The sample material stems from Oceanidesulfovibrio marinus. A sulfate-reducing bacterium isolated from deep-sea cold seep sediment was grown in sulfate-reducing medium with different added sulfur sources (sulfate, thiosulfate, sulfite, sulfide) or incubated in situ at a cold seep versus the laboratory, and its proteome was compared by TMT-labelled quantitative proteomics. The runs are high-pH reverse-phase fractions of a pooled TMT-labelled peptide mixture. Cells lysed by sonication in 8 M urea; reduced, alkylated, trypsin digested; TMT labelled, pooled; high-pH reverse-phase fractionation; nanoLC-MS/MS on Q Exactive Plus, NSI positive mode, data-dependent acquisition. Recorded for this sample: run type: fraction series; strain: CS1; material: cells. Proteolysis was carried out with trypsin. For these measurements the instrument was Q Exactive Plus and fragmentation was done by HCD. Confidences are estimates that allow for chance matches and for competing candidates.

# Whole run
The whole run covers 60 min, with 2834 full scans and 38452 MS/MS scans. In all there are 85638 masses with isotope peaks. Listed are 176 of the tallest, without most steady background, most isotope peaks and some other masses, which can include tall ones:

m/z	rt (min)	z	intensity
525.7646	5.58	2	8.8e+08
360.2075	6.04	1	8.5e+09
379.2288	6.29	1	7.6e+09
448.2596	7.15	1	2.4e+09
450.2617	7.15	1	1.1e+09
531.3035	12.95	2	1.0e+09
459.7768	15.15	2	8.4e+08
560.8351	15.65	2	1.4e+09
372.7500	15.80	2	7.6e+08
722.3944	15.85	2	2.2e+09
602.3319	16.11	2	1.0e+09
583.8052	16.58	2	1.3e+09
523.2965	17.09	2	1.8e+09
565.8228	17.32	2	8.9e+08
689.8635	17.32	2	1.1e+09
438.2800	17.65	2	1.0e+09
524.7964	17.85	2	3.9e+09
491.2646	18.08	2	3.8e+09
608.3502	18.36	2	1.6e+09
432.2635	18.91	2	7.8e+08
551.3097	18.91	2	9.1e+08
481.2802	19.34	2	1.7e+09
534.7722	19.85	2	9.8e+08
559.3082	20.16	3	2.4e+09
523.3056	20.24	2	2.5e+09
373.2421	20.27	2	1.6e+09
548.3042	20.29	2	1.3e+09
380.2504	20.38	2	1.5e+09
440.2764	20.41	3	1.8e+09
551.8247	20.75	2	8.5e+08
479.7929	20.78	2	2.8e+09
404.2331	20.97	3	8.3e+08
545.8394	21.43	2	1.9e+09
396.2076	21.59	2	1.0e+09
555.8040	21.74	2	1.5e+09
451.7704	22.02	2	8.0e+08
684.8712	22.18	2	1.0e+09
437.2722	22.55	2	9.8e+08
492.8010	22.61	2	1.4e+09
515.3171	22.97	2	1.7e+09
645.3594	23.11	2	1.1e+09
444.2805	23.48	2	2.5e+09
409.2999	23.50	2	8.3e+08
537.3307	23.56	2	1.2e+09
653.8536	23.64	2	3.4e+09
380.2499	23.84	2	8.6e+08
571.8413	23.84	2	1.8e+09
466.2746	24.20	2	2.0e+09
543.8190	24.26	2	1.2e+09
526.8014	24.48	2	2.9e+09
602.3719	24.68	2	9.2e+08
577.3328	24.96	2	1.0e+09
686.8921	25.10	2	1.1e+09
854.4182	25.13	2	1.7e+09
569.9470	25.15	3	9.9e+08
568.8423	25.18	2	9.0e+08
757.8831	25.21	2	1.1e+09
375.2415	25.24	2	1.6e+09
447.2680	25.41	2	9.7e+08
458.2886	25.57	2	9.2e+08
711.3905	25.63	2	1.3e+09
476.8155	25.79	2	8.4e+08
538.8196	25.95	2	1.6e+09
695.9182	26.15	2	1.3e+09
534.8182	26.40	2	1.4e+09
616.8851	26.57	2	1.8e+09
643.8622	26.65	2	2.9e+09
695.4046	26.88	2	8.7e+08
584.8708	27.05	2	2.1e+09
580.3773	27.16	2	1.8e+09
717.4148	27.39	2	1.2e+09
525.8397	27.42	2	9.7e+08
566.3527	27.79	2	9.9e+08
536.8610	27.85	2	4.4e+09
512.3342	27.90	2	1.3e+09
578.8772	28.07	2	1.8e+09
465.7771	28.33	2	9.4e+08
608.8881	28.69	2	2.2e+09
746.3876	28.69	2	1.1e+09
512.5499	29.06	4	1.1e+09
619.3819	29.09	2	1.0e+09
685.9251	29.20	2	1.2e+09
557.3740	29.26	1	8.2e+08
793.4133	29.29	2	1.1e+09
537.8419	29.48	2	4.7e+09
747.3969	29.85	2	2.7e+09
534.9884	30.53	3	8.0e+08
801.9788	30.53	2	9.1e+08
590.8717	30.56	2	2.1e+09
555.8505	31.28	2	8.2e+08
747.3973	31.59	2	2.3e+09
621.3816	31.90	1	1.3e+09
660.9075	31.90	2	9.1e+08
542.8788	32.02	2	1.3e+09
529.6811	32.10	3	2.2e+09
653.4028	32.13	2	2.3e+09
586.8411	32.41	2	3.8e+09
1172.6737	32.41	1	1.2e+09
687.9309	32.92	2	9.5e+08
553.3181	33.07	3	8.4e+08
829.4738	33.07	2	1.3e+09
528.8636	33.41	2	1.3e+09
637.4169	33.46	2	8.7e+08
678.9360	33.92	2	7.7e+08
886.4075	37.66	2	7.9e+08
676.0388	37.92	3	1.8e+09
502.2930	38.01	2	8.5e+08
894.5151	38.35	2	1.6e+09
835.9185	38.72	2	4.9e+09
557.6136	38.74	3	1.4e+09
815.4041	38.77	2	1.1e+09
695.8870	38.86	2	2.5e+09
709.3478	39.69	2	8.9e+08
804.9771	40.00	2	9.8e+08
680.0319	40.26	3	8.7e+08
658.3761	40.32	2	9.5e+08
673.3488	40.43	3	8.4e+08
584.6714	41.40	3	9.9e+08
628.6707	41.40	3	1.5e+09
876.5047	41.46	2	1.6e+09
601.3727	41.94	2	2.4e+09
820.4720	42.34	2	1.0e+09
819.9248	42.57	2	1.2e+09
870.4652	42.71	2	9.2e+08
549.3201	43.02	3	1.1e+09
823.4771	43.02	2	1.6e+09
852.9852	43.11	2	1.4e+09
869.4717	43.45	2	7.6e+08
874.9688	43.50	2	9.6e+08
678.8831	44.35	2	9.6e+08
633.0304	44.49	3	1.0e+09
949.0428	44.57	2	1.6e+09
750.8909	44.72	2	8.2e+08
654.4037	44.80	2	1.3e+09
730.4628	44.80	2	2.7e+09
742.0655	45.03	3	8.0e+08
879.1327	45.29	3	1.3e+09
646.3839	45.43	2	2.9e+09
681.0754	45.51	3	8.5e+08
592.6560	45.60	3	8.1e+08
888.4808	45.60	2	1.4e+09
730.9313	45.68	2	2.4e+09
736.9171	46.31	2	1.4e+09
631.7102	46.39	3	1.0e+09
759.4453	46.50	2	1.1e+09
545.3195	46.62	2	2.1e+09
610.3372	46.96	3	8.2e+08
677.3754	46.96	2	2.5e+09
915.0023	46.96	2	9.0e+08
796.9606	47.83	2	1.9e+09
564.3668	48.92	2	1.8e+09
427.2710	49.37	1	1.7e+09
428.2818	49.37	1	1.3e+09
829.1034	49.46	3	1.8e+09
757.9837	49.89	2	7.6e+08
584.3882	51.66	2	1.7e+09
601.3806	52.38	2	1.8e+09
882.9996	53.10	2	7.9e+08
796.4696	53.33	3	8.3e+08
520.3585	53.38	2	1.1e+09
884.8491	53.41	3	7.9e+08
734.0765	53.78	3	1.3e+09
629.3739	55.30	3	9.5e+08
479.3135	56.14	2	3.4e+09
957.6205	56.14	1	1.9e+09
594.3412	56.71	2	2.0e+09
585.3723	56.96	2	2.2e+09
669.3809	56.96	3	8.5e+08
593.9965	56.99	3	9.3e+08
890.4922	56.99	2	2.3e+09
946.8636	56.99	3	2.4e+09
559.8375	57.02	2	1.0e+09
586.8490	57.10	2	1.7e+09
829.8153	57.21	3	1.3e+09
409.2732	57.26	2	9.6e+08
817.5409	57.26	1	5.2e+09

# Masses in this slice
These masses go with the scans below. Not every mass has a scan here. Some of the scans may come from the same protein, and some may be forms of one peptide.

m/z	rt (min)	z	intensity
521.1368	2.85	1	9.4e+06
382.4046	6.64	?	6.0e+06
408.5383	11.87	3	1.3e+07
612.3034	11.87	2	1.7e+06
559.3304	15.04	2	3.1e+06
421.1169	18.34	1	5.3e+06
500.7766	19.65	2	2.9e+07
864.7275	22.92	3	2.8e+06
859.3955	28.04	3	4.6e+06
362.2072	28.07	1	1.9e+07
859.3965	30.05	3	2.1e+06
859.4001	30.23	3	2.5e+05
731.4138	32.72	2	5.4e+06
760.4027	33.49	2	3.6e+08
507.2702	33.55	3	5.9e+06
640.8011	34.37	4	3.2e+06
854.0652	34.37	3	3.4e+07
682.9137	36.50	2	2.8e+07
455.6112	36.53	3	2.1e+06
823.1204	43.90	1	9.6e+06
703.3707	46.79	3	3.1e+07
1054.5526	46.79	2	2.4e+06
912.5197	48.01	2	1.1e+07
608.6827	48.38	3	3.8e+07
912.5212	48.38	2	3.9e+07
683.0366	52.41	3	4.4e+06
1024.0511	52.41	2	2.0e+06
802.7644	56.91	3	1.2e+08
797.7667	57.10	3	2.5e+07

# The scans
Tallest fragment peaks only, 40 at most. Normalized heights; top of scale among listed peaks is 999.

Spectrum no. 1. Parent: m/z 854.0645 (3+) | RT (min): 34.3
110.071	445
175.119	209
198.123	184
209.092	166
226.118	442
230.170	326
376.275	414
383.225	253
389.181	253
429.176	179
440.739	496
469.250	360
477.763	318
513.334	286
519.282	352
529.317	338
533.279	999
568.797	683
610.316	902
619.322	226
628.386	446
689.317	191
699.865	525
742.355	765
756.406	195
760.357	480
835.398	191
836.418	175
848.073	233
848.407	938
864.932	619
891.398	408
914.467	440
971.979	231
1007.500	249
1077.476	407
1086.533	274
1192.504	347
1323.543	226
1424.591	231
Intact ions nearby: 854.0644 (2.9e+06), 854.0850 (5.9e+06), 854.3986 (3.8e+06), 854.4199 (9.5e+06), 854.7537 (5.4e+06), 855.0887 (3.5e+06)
Annotation: y1 (175.119) | y5 (689.317) | y6 (760.357) | y7 (891.398) | y8 (1077.476) | y9 (1192.504) | y10 (1323.543) | y11 (1424.591) | b3 (529.317) | b4 (628.386) | b5²⁺ (383.225) | b6²⁺ (440.739) | b7²⁺ (469.250) | b8²⁺ (533.279) | b9²⁺ (568.797) | b10²⁺ (619.322) | b12²⁺ (742.355) | b13²⁺ (835.398) | b10-H2O²⁺ (610.316) | imm. H (110.071) | tag ion (230.170)
What it could be:
- (+229.16)-IGEVHDGQATMDWMAQEQER	very high

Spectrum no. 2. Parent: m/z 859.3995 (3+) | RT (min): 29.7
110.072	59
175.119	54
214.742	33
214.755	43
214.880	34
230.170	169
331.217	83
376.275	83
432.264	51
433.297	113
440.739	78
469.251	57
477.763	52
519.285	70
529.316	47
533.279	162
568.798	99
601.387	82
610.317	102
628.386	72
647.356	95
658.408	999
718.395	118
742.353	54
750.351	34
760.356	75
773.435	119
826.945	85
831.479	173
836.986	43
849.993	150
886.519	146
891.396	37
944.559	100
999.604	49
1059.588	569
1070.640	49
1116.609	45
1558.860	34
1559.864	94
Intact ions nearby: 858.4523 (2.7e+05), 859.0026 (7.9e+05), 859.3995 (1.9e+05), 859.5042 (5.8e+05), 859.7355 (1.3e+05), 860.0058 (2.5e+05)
Compared with scan 1, this peptide measures about 16.01 Da heavier. The peaks in common include scan 1's b4, b6²⁺, b7²⁺, b8²⁺, b9²⁺, y1, y6 and y7. Shifted by that mass, divided by the ion's charge: scan 1's b12²⁺ to 750.351.
Annotation: y1 (175.119) | y6 (760.356) | y7 (891.396) | b3 (529.316) | b4 (628.386) | b6²⁺ (440.739) | b7²⁺ (469.251) | b8²⁺ (533.279) | b9²⁺ (568.798) | b12²⁺ (750.351) | y6-H2O (742.353) | b10-H2O²⁺ (610.317) | imm. H (110.072) | tag ion (230.170)
What it could be:
- (+229.16)-IGEVHDGQATM(+15.99)DWMAQEQER	high

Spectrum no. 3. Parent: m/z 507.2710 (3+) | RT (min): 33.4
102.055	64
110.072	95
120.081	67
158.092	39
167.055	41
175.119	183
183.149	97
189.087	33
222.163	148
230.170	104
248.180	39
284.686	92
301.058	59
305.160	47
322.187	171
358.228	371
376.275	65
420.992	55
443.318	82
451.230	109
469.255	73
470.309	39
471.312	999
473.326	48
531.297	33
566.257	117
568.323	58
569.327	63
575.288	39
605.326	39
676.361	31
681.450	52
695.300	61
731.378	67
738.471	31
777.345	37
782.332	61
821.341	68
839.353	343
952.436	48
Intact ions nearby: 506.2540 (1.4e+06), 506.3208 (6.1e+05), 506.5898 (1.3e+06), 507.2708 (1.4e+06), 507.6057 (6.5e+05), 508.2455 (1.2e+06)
Annotation: y1 (175.119) | y2 (322.187) | y3 (451.230) | y4 (566.257) | y5 (695.300) | y6 (782.332) | y7 (839.353) | y8 (952.436) | b1 (358.228) | b2 (471.312) | b4 (681.450) | b5 (738.471) | y1-NH3 (158.092) | y2-NH3 (305.160) | y7-H2O (821.341) | a2 (443.318) | imm. E (102.055) | imm. F (120.081) | tag ion (230.170)
What it could be:
- (+229.16)-QIPIGSEDEFR	very high

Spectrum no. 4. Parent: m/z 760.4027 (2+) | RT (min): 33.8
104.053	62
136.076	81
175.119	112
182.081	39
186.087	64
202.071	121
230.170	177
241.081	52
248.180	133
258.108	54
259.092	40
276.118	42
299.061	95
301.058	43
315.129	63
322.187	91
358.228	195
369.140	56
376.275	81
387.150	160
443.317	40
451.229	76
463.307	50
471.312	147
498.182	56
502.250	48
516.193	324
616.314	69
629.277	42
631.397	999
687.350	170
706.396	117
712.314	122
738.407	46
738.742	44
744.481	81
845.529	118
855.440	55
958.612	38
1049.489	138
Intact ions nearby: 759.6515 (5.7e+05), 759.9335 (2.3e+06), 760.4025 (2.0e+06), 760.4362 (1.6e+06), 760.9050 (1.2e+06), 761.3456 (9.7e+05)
The same neutral mass as scan 3, at another charge and at about the same time. Recurring here: scan 3's b1, b2, y1, y2 and y3.
Annotation: y1 (175.119) | y2 (322.187) | y3 (451.229) | y9 (1049.489) | b1 (358.228) | b2 (471.312) | a2 (443.317) | tag ion (230.170)
What it could be:
- (+229.16)-QIPIGSEDEFR	very high

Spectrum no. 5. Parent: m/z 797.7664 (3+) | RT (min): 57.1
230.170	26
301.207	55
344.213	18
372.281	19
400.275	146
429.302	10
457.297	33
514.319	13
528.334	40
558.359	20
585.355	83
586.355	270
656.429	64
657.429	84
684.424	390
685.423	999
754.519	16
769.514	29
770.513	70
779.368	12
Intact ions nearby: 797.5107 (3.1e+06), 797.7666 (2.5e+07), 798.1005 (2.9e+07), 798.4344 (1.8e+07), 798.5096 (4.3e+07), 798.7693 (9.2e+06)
Annotation: y7 (779.368) | b3 (514.319) | tag ion (230.170)
What it could be:
- (+229.16)-GVQPLLDAVVDYLPSPDQVH	low

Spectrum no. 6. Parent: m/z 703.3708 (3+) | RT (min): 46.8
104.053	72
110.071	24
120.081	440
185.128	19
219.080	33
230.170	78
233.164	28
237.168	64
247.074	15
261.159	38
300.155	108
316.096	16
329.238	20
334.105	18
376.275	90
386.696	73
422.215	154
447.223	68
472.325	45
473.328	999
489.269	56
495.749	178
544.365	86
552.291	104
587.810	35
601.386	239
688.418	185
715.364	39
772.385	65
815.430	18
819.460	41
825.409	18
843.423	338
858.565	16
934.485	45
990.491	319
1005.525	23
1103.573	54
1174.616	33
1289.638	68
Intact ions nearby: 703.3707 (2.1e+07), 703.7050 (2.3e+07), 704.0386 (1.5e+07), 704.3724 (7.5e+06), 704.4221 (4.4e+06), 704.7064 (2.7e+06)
Annotation: y1 (376.275) | y2 (473.328) | y2²⁺ (237.168) | y3 (544.365) | y4 (601.386) | y5 (688.418) | y6 (819.460) | y7 (934.485) | y8 (1005.525) | b1 (329.238) | b2 (489.269) | b4 (715.364) | b5 (772.385) | b6 (843.423) | b7 (990.491) | b8 (1103.573) | b9 (1174.616) | b10 (1289.638) | b6-H2O (825.409) | a6 (815.430) | internal LA (185.128) | internal MS (219.080) | internal FL-CO (233.164) | internal DM (247.074) | internal FL (261.159) | internal LAD (300.155) | internal DMS-H2O (316.096) | internal DMS (334.105) | internal FLAD (447.223) | imm. M (104.053) | imm. F (120.081) | tag ion (230.170)
What it could be:
- (+229.16)-VC(+57.02)PEGAFLADMSGAPK(+229.16)	very high

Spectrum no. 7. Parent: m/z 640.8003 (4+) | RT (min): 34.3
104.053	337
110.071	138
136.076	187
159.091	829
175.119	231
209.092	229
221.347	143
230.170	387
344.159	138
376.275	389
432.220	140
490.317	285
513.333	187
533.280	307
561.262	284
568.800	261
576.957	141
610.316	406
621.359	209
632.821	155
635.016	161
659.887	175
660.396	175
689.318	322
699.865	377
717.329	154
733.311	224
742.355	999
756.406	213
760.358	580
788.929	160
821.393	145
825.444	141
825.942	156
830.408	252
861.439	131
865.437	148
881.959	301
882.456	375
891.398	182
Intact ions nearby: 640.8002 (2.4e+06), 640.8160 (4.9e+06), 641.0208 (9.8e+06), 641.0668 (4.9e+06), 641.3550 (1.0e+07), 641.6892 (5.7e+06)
The same neutral mass as scan 1, at another charge and at about the same time. The peaks in common include that scan's b8²⁺, b9²⁺, b12²⁺, y1, y5, y6 and y7.
Annotation: y1 (175.119) | y3 (432.220) | y4 (561.262) | y5 (689.318) | y6 (760.358) | y7 (891.398) | b8²⁺ (533.280) | b9²⁺ (568.800) | b12²⁺ (742.355) | b10-H2O²⁺ (610.316) | imm. M (104.053) | imm. H (110.071) | imm. W (159.091) | tag ion (230.170)
What it could be:
- (+229.16)-IGEVHDGQATMDWMAQEQER	high

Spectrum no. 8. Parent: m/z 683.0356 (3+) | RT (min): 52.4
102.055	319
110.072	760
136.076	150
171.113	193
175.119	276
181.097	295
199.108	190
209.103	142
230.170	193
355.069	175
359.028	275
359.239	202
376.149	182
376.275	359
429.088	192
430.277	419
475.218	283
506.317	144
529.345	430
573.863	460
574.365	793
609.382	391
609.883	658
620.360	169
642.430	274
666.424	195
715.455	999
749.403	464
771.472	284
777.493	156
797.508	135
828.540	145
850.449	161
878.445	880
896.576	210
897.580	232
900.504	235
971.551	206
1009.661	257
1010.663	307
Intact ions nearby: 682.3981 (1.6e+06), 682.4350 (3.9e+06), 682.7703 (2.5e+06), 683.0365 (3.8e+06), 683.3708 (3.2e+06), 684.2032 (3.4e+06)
Annotation: y1 (175.119) | y3 (359.239) | y4 (430.277) | y5 (529.345) | y6 (642.430) | y7 (771.472) | y9 (971.551) | b2 (506.317) | b4 (620.360) | b5 (749.403) | b6 (878.445) | a6 (850.449) | imm. E (102.055) | imm. Y (136.076) | tag ion (230.170)
What it could be:
- (+229.16)-YLGGEEPTAEELVAALR	very high
Probably mixed in: (+229.16)-GLILGGGVIHAIPELK(+229.16), charge 3, m/z 682.44; its peaks: y1 (376.275) | y4 (715.455) | b7 (797.508) | y5 (828.540) | b8 (896.576) | b9 (1009.661)

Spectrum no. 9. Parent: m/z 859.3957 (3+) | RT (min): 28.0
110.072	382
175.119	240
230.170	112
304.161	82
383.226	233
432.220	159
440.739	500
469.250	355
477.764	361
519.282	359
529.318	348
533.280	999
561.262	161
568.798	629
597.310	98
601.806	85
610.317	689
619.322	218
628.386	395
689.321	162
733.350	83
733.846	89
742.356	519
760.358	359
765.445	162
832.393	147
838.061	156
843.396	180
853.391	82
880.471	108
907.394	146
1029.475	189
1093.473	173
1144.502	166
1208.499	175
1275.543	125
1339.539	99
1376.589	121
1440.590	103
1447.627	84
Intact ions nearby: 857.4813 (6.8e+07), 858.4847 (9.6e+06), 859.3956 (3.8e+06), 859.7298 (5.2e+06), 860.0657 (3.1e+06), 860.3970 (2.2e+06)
Same precursor as scan 2, but 2 min earlier. A modification may sit on another residue here, which would move the fragments between the two sites. The peaks in common include scan 2's b3, b4, b6²⁺, b7²⁺, b8²⁺, b9²⁺, y1 and y6.
Annotation: y1 (175.119) | y2 (304.161) | y3 (432.220) | y4 (561.262) | y5 (689.321) | y6 (760.358) | y7 (907.394) | y8 (1093.473) | y9 (1208.499) | y10 (1339.539) | y11 (1440.590) | b3 (529.318) | b4 (628.386) | b5 (765.445) | b5²⁺ (383.226) | b6 (880.471) | b6²⁺ (440.739) | b7²⁺ (469.250) | b8²⁺ (533.280) | b9²⁺ (568.798) | b10²⁺ (619.322) | b12²⁺ (742.356) | y7-CH4SO (843.396) | y8-CH4SO (1029.475) | y9-CH4SO (1144.502) | y10-CH4SO (1275.543) | y11-CH4SO (1376.589) | y12-CH4SO (1447.627) | b10-H2O²⁺ (610.317) | b12-H2O²⁺ (733.350) | b12-NH3²⁺ (733.846) | precursor-CH4SO³⁺ (838.061) | precursor-H2O³⁺ (853.391) | imm. H (110.072) | tag ion (230.170)
What it could be:
- (+229.16)-IGEVHDGQATMDWM(+15.99)AQEQER	very high

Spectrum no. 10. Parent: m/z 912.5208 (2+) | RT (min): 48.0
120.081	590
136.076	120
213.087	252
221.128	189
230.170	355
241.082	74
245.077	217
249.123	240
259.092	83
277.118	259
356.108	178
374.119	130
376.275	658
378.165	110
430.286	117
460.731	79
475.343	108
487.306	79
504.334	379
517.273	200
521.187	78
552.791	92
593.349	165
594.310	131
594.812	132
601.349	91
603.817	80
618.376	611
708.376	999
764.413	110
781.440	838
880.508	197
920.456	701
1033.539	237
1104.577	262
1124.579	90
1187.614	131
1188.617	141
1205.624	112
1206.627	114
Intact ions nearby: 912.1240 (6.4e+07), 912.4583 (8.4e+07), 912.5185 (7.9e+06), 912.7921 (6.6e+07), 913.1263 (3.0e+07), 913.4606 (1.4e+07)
Annotation: none
What it could be: no peptide assigned

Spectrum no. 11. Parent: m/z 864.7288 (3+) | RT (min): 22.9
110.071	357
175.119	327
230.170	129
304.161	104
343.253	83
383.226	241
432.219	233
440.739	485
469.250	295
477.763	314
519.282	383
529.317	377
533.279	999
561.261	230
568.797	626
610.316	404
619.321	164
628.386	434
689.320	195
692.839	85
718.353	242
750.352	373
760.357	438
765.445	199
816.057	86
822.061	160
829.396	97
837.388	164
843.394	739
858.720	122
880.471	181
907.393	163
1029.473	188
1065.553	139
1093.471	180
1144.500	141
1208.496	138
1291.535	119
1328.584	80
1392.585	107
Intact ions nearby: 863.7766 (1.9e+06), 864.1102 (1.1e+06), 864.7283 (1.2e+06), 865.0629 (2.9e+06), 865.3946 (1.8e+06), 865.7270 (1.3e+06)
Compared with scan 2, the neutral mass is about 15.99 Da heavier. Shared peaks include that scan's b4, b6²⁺, b7²⁺, b8²⁺, b9²⁺, b12²⁺, y1 and y6. Moved by the same mass: that scan's y7 to 907.393.
Annotation: y1 (175.119) | y2 (304.161) | y3 (432.219) | y4 (561.261) | y5 (689.320) | y6 (760.357) | y7 (907.393) | y8 (1093.471) | y9 (1208.496) | b1 (343.253) | b3 (529.317) | b4 (628.386) | b5 (765.445) | b5²⁺ (383.226) | b6 (880.471) | b6²⁺ (440.739) | b7²⁺ (469.250) | b8 (1065.553) | b8²⁺ (533.279) | b9²⁺ (568.797) | b10²⁺ (619.321) | b11²⁺ (692.839) | b12²⁺ (750.352) | b13²⁺ (843.394) | y8-CH4SO (1029.473) | y9-CH4SO (1144.500) | y10-CH4SO (1291.535) | y11-CH4SO (1392.585) | b10-H2O²⁺ (610.316) | precursor-H2O³⁺ (858.720) | imm. H (110.071) | tag ion (230.170)
What it could be:
- (+229.16)-IGEVHDGQATM(+15.99)DWM(+15.99)AQEQER	very high

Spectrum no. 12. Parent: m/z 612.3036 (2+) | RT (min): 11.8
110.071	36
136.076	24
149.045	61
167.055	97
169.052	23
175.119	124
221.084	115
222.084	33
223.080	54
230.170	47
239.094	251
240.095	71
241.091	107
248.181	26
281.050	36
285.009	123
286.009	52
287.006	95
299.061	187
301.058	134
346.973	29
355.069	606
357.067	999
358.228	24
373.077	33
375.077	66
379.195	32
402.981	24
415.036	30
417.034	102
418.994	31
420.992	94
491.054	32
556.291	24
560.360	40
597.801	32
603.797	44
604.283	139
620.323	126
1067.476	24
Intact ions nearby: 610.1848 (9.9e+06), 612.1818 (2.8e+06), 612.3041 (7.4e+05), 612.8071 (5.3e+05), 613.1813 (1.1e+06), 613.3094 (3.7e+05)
Annotation: y1 (175.119) | y4 (604.283) | b1 (358.228) | b3 (620.323) | b4²⁺ (379.195) | imm. H (110.071) | imm. Y (136.076) | tag ion (230.170)
What it could be:
- (+229.16)-QFDHYER	low

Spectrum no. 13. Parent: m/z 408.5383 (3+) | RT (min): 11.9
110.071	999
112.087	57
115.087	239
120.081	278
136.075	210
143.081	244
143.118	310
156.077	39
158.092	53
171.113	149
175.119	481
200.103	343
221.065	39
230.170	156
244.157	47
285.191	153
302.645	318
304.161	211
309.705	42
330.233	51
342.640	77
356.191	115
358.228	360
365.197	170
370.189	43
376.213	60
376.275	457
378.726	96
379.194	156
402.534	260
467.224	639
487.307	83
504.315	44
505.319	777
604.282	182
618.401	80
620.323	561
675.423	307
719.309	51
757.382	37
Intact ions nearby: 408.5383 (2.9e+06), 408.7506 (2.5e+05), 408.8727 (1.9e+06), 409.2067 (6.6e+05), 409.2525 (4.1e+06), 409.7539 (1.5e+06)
Annotation: y1 (175.119) | y2 (304.161) | y3 (467.224) | y4 (604.282) | y4²⁺ (302.645) | y5 (719.309) | b1 (358.228) | b3 (620.323) | b4 (757.382) | b4²⁺ (379.194) | y1-NH3 (158.092) | b4-H2O²⁺ (370.189) | a1 (330.233) | precursor-H2O³⁺ (402.534) | imm. H (110.071) | imm. R-NH3 (112.087) | imm. F (120.081) | imm. Y (136.075) | tag ion (230.170)
What it could be:
- (+229.16)-QFDHYER	very high

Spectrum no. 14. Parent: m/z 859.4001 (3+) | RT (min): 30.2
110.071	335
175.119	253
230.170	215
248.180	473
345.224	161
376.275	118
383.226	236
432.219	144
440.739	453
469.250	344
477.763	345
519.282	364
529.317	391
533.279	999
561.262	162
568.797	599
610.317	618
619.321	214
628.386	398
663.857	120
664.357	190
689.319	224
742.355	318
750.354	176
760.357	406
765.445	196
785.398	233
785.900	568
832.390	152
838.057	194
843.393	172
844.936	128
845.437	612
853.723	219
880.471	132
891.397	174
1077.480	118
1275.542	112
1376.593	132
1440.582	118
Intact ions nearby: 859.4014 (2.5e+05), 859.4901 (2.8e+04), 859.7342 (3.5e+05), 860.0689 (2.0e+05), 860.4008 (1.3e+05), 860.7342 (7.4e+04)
The same precursor as scan 2. Shared peaks include that scan's b6²⁺, b7²⁺, b8²⁺, b9²⁺, b12²⁺, y1, y6 and y7.
Annotation: y1 (175.119) | y3 (432.219) | y4 (561.262) | y5 (689.319) | y6 (760.357) | y7 (891.397) | y8 (1077.480) | y11 (1440.582) | b3 (529.317) | b4 (628.386) | b5 (765.445) | b5²⁺ (383.226) | b6 (880.471) | b6²⁺ (440.739) | b7²⁺ (469.250) | b8²⁺ (533.279) | b9²⁺ (568.797) | b10²⁺ (619.321) | b12²⁺ (750.354) | b13²⁺ (843.393) | y10-CH4SO (1275.542) | y11-CH4SO (1376.593) | b10-H2O²⁺ (610.317) | precursor-CH4SO³⁺ (838.057) | precursor-NH3³⁺ (853.723) | imm. H (110.071) | tag ion (230.170)
What it could be:
- (+229.16)-IGEVHDGQATM(+15.99)DWMAQEQER	very high

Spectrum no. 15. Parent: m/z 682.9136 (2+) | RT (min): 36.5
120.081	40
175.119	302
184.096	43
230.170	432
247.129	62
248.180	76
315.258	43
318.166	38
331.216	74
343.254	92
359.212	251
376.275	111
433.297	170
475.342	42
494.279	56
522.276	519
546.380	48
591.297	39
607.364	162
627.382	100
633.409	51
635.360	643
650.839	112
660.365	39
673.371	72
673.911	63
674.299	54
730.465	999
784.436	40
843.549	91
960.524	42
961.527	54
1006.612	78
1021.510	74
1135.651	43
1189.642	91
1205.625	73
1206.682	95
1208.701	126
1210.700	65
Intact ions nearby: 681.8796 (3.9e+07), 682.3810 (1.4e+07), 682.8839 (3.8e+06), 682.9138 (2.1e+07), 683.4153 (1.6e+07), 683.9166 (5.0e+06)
Annotation: y1 (376.275) | y2 (433.297) | y3 (546.380) | y4 (633.409) | y5 (730.465) | y6 (843.549) | y7 (1006.612) | b1 (359.212) | b2 (522.276) | b3 (635.360) | a1 (331.216) | a2 (494.279) | a3 (607.364) | precursor-H2O²⁺ (673.911) | tag ion (230.170)
What it could be:
- (+229.16)-EYIPSIGK(+229.16)	very high

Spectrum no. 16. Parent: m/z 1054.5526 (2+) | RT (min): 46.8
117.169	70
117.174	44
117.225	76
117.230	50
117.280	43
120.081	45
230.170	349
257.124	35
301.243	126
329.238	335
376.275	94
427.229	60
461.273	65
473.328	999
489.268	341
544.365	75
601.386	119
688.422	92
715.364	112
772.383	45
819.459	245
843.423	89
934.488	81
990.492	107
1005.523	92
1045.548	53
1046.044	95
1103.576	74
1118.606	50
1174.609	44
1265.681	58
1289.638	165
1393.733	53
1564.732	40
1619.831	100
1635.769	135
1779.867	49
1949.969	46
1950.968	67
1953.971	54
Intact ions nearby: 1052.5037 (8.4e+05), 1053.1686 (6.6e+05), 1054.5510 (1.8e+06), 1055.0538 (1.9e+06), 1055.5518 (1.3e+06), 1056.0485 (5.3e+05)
Same neutral mass as scan 6, in a different charge state and at about the same time. Shared peaks include that scan's y1, y2, y3, y4, y5, y6, y7 and y8.
Annotation: y1 (376.275) | y2 (473.328) | y3 (544.365) | y4 (601.386) | y5 (688.422) | y6 (819.459) | y7 (934.488) | y8 (1005.523) | y9 (1118.606) | y10 (1265.681) | y12 (1393.733) | y14 (1619.831) | y15 (1779.867) | b1 (329.238) | b2 (489.268) | b4 (715.364) | b5 (772.383) | b6 (843.423) | b7 (990.492) | b8 (1103.576) | b9 (1174.609) | b10 (1289.638) | b13 (1564.732) | b14 (1635.769) | a1 (301.243) | a2 (461.273) | precursor-H2O²⁺ (1045.548) | precursor-NH3²⁺ (1046.044) | imm. F (120.081) | tag ion (230.170)
What it could be:
- (+229.16)-VC(+57.02)PEGAFLADMSGAPK(+229.16)	very high

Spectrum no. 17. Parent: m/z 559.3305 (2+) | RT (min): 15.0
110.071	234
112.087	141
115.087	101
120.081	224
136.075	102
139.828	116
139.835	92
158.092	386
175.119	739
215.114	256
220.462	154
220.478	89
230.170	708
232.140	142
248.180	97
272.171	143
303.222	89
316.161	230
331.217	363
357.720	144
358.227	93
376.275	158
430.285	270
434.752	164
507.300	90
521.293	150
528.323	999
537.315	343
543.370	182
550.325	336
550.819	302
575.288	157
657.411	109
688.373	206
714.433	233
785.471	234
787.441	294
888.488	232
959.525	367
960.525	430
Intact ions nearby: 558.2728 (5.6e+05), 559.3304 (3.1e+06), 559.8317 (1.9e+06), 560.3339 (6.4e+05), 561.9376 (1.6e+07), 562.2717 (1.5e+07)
Annotation: y1 (175.119) | y2 (232.140) | y6 (575.288) | y7 (688.373) | y8 (787.441) | b1 (331.217) | b2 (430.285) | b3 (543.370) | b4 (657.411) | b5 (714.433) | b6 (785.471) | y1-NH3 (158.092) | y2-NH3 (215.114) | y3-NH3 (316.161) | a1 (303.222) | precursor-H2O²⁺ (550.325) | precursor-NH3²⁺ (550.819) | imm. R-NH3 (112.087) | tag ion (230.170)
What it could be:
- (+229.16)-TVINGATGR	very high

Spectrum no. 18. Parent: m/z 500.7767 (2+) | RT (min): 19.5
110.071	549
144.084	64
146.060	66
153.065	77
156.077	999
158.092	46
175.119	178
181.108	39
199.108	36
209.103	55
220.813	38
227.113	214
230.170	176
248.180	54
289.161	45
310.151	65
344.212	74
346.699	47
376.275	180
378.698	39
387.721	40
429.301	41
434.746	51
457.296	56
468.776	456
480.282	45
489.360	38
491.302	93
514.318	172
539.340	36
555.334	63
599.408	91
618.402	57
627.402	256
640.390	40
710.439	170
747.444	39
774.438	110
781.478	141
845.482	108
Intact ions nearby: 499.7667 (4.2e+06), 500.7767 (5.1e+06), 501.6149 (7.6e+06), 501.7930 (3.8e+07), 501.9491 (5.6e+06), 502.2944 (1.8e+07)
Annotation: y1 (156.077) | y2 (227.113) | b1 (344.212) | b2 (457.296) | b3 (514.318) | b4 (627.402) | b5 (774.438) | b6 (845.482) | y2-H2O (209.103) | y3-CH4SO (310.151) | b5-CH4SO (710.439) | b6-CH4SO (781.478) | a2 (429.301) | a4 (599.408) | precursor-CH4SO²⁺ (468.776) | imm. H (110.071) | tag ion (230.170)
What it could be:
- (+229.16)-NIGIM(+15.99)AH	very high

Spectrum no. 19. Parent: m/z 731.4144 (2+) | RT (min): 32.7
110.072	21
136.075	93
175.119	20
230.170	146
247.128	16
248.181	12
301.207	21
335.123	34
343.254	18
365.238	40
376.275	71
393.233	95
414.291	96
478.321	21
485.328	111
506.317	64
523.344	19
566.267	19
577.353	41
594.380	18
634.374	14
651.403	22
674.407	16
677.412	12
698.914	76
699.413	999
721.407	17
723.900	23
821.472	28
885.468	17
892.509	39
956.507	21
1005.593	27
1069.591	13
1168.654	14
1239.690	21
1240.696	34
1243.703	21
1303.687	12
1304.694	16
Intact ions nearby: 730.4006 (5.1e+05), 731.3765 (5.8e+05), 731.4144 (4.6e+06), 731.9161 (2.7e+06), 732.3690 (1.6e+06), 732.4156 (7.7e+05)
Annotation: y1 (376.275) | y2 (523.344) | y3 (594.380) | y6 (885.468) | y7 (956.507) | y8 (1069.591) | b1 (393.233) | b2 (506.317) | b3 (577.353) | b4 (634.374) | b5 (721.407) | y4-CH4SO (677.412) | y6-CH4SO (821.472) | y7-CH4SO (892.509) | y8-CH4SO (1005.593) | a1 (365.238) | a2 (478.321) | precursor-CH4SO²⁺ (699.413) | imm. Y (136.075) | tag ion (230.170)
What it could be:
- (+229.16)-YIAGSM(+15.99)AFK(+229.16)	very high

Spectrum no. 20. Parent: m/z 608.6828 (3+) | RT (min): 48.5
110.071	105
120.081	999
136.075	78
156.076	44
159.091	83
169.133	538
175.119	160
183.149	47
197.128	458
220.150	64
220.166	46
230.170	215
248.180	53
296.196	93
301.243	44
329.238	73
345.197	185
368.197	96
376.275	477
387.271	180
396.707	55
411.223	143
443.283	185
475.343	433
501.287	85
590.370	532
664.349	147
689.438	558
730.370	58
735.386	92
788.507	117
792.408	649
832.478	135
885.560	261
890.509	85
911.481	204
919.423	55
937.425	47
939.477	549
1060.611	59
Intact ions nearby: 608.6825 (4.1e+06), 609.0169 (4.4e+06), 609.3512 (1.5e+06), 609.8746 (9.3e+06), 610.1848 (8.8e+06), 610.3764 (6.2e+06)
Annotation: y1 (376.275) | y2 (475.343) | y3 (590.370) | y4 (689.438) | y5 (788.507) | y6 (885.560) | y6²⁺ (443.283) | b1 (345.197) | b3 (501.287) | b4 (664.349) | b5 (735.386) | b6 (792.408) | b7 (939.477) | a7 (911.481) | internal PV-CO (169.133) | internal PV (197.128) | internal PVV (296.196) | internal PVVD (411.223) | imm. F (120.081) | imm. Y (136.075) | tag ion (230.170)
What it could be:
- (+229.16)-N(+0.98)GVYAGFPVVDVK(+229.16)	very high

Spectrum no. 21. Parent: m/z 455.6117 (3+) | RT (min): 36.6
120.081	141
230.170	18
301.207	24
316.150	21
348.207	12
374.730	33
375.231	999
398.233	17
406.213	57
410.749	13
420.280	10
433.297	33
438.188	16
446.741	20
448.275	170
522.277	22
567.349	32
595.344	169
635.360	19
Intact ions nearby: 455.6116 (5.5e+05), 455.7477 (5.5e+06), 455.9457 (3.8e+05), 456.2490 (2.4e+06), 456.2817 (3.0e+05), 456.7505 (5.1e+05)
Same neutral mass as scan 15, at another charge and at about the same time. Recurring here: scan 15's b2, b3 and y2.
Annotation: y2 (433.297) | b2 (522.277) | b3 (635.360) | tag ion (230.170)
What it could be:
- (+229.16)-EYIPSIGK(+229.16)	high

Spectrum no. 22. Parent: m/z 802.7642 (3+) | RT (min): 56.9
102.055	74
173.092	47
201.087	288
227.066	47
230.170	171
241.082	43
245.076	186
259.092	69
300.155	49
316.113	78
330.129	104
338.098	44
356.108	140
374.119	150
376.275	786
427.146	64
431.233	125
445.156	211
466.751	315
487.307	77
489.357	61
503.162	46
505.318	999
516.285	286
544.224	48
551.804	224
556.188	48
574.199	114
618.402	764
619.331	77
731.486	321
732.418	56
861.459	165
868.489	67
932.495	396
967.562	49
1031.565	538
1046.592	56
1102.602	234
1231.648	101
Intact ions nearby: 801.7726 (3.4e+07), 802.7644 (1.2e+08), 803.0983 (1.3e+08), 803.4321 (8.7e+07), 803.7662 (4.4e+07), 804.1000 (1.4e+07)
Annotation: y1 (376.275) | y2 (505.318) | y3 (618.402) | y4 (731.486) | y7 (1046.592) | b3 (619.331) | b4 (732.418) | b5 (861.459) | b6 (932.495) | b7 (1031.565) | b8 (1102.602) | b9 (1231.648) | y2-H2O (487.307) | b7-CH4SO (967.562) | internal EA-CO (173.092) | internal EA (201.087) | internal ED-H2O (227.066) | internal EE-H2O (241.082) | internal ED (245.076) | internal EE (259.092) | internal EAV (300.155) | internal DEA (316.113) | internal AEE (330.129) | internal EED-H2O (356.108) | internal EED (374.119) | internal AEED (445.156) | internal EEDE (503.162) | imm. E (102.055) | tag ion (230.170)
What it could be:
- (+229.16)-LEM(+15.99)LEAVAEEDEALLEK(+229.16)	very high

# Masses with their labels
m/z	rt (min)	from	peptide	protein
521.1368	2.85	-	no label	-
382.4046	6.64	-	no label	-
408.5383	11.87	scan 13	(+229.16)-QFDHYER	fusA
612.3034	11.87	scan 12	(+229.16)-QFDHYER (uncertain)	fusA, if the peptide is right
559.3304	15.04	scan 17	(+229.16)-TVINGATGR	fusA
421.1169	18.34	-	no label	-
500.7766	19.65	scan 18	(+229.16)-NIGIM(+15.99)AH	fusA
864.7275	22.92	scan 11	(+229.16)-IGEVHDGQATM(+15.99)DWM(+15.99)AQEQER	fusA
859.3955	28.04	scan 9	(+229.16)-IGEVHDGQATMDWM(+15.99)AQEQER	fusA
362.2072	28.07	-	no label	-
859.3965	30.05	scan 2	(+229.16)-IGEVHDGQATM(+15.99)DWMAQEQER	fusA
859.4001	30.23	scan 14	(+229.16)-IGEVHDGQATM(+15.99)DWMAQEQER	fusA
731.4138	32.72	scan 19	(+229.16)-YIAGSM(+15.99)AFK(+229.16)	fusA
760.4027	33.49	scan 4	(+229.16)-QIPIGSEDEFR	fusA
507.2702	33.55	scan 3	(+229.16)-QIPIGSEDEFR	fusA
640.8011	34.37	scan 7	(+229.16)-IGEVHDGQATMDWMAQEQER	fusA
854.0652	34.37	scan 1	(+229.16)-IGEVHDGQATMDWMAQEQER	fusA
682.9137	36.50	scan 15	(+229.16)-EYIPSIGK(+229.16)	fusA
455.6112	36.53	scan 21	(+229.16)-EYIPSIGK(+229.16)	fusA
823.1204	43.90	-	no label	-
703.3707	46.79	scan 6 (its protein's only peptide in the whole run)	(+229.16)-VC(+57.02)PEGAFLADMSGAPK(+229.16)	4Fe-4S ferredoxin (A0ABX6NKB0) (rests on one peptide)
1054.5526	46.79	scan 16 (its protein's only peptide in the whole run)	(+229.16)-VC(+57.02)PEGAFLADMSGAPK(+229.16)	4Fe-4S ferredoxin (A0ABX6NKB0) (rests on one peptide)
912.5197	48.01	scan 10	no label	-
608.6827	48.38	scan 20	(+229.16)-N(+0.98)GVYAGFPVVDVK(+229.16)	fusA
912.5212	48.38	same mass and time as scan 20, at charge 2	(+229.16)-N(+0.98)GVYAGFPVVDVK(+229.16)	fusA
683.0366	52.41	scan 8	(+229.16)-YLGGEEPTAEELVAALR	fusA
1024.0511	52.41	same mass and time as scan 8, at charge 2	(+229.16)-YLGGEEPTAEELVAALR	fusA
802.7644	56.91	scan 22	(+229.16)-LEM(+15.99)LEAVAEEDEALLEK(+229.16)	fusA
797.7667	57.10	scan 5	(+229.16)-GVQPLLDAVVDYLPSPDQVH (uncertain)	fusA, if the peptide is right

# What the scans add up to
- Scans 1, 2, 3, 4, 7, 8, 9, 11, 13, 14, 15, 17, 18, 19, 20, 21 and 22: 10 peptides of Elongation factor G (fusA, A0A6P1ZH09). These scans cover residues 12-18, 40-59, 163-173, 213-246, 341-349, 537-544, 552-564, 583-591 and 672-678 of its 693 residues. Scans 5 and 12 may belong here too.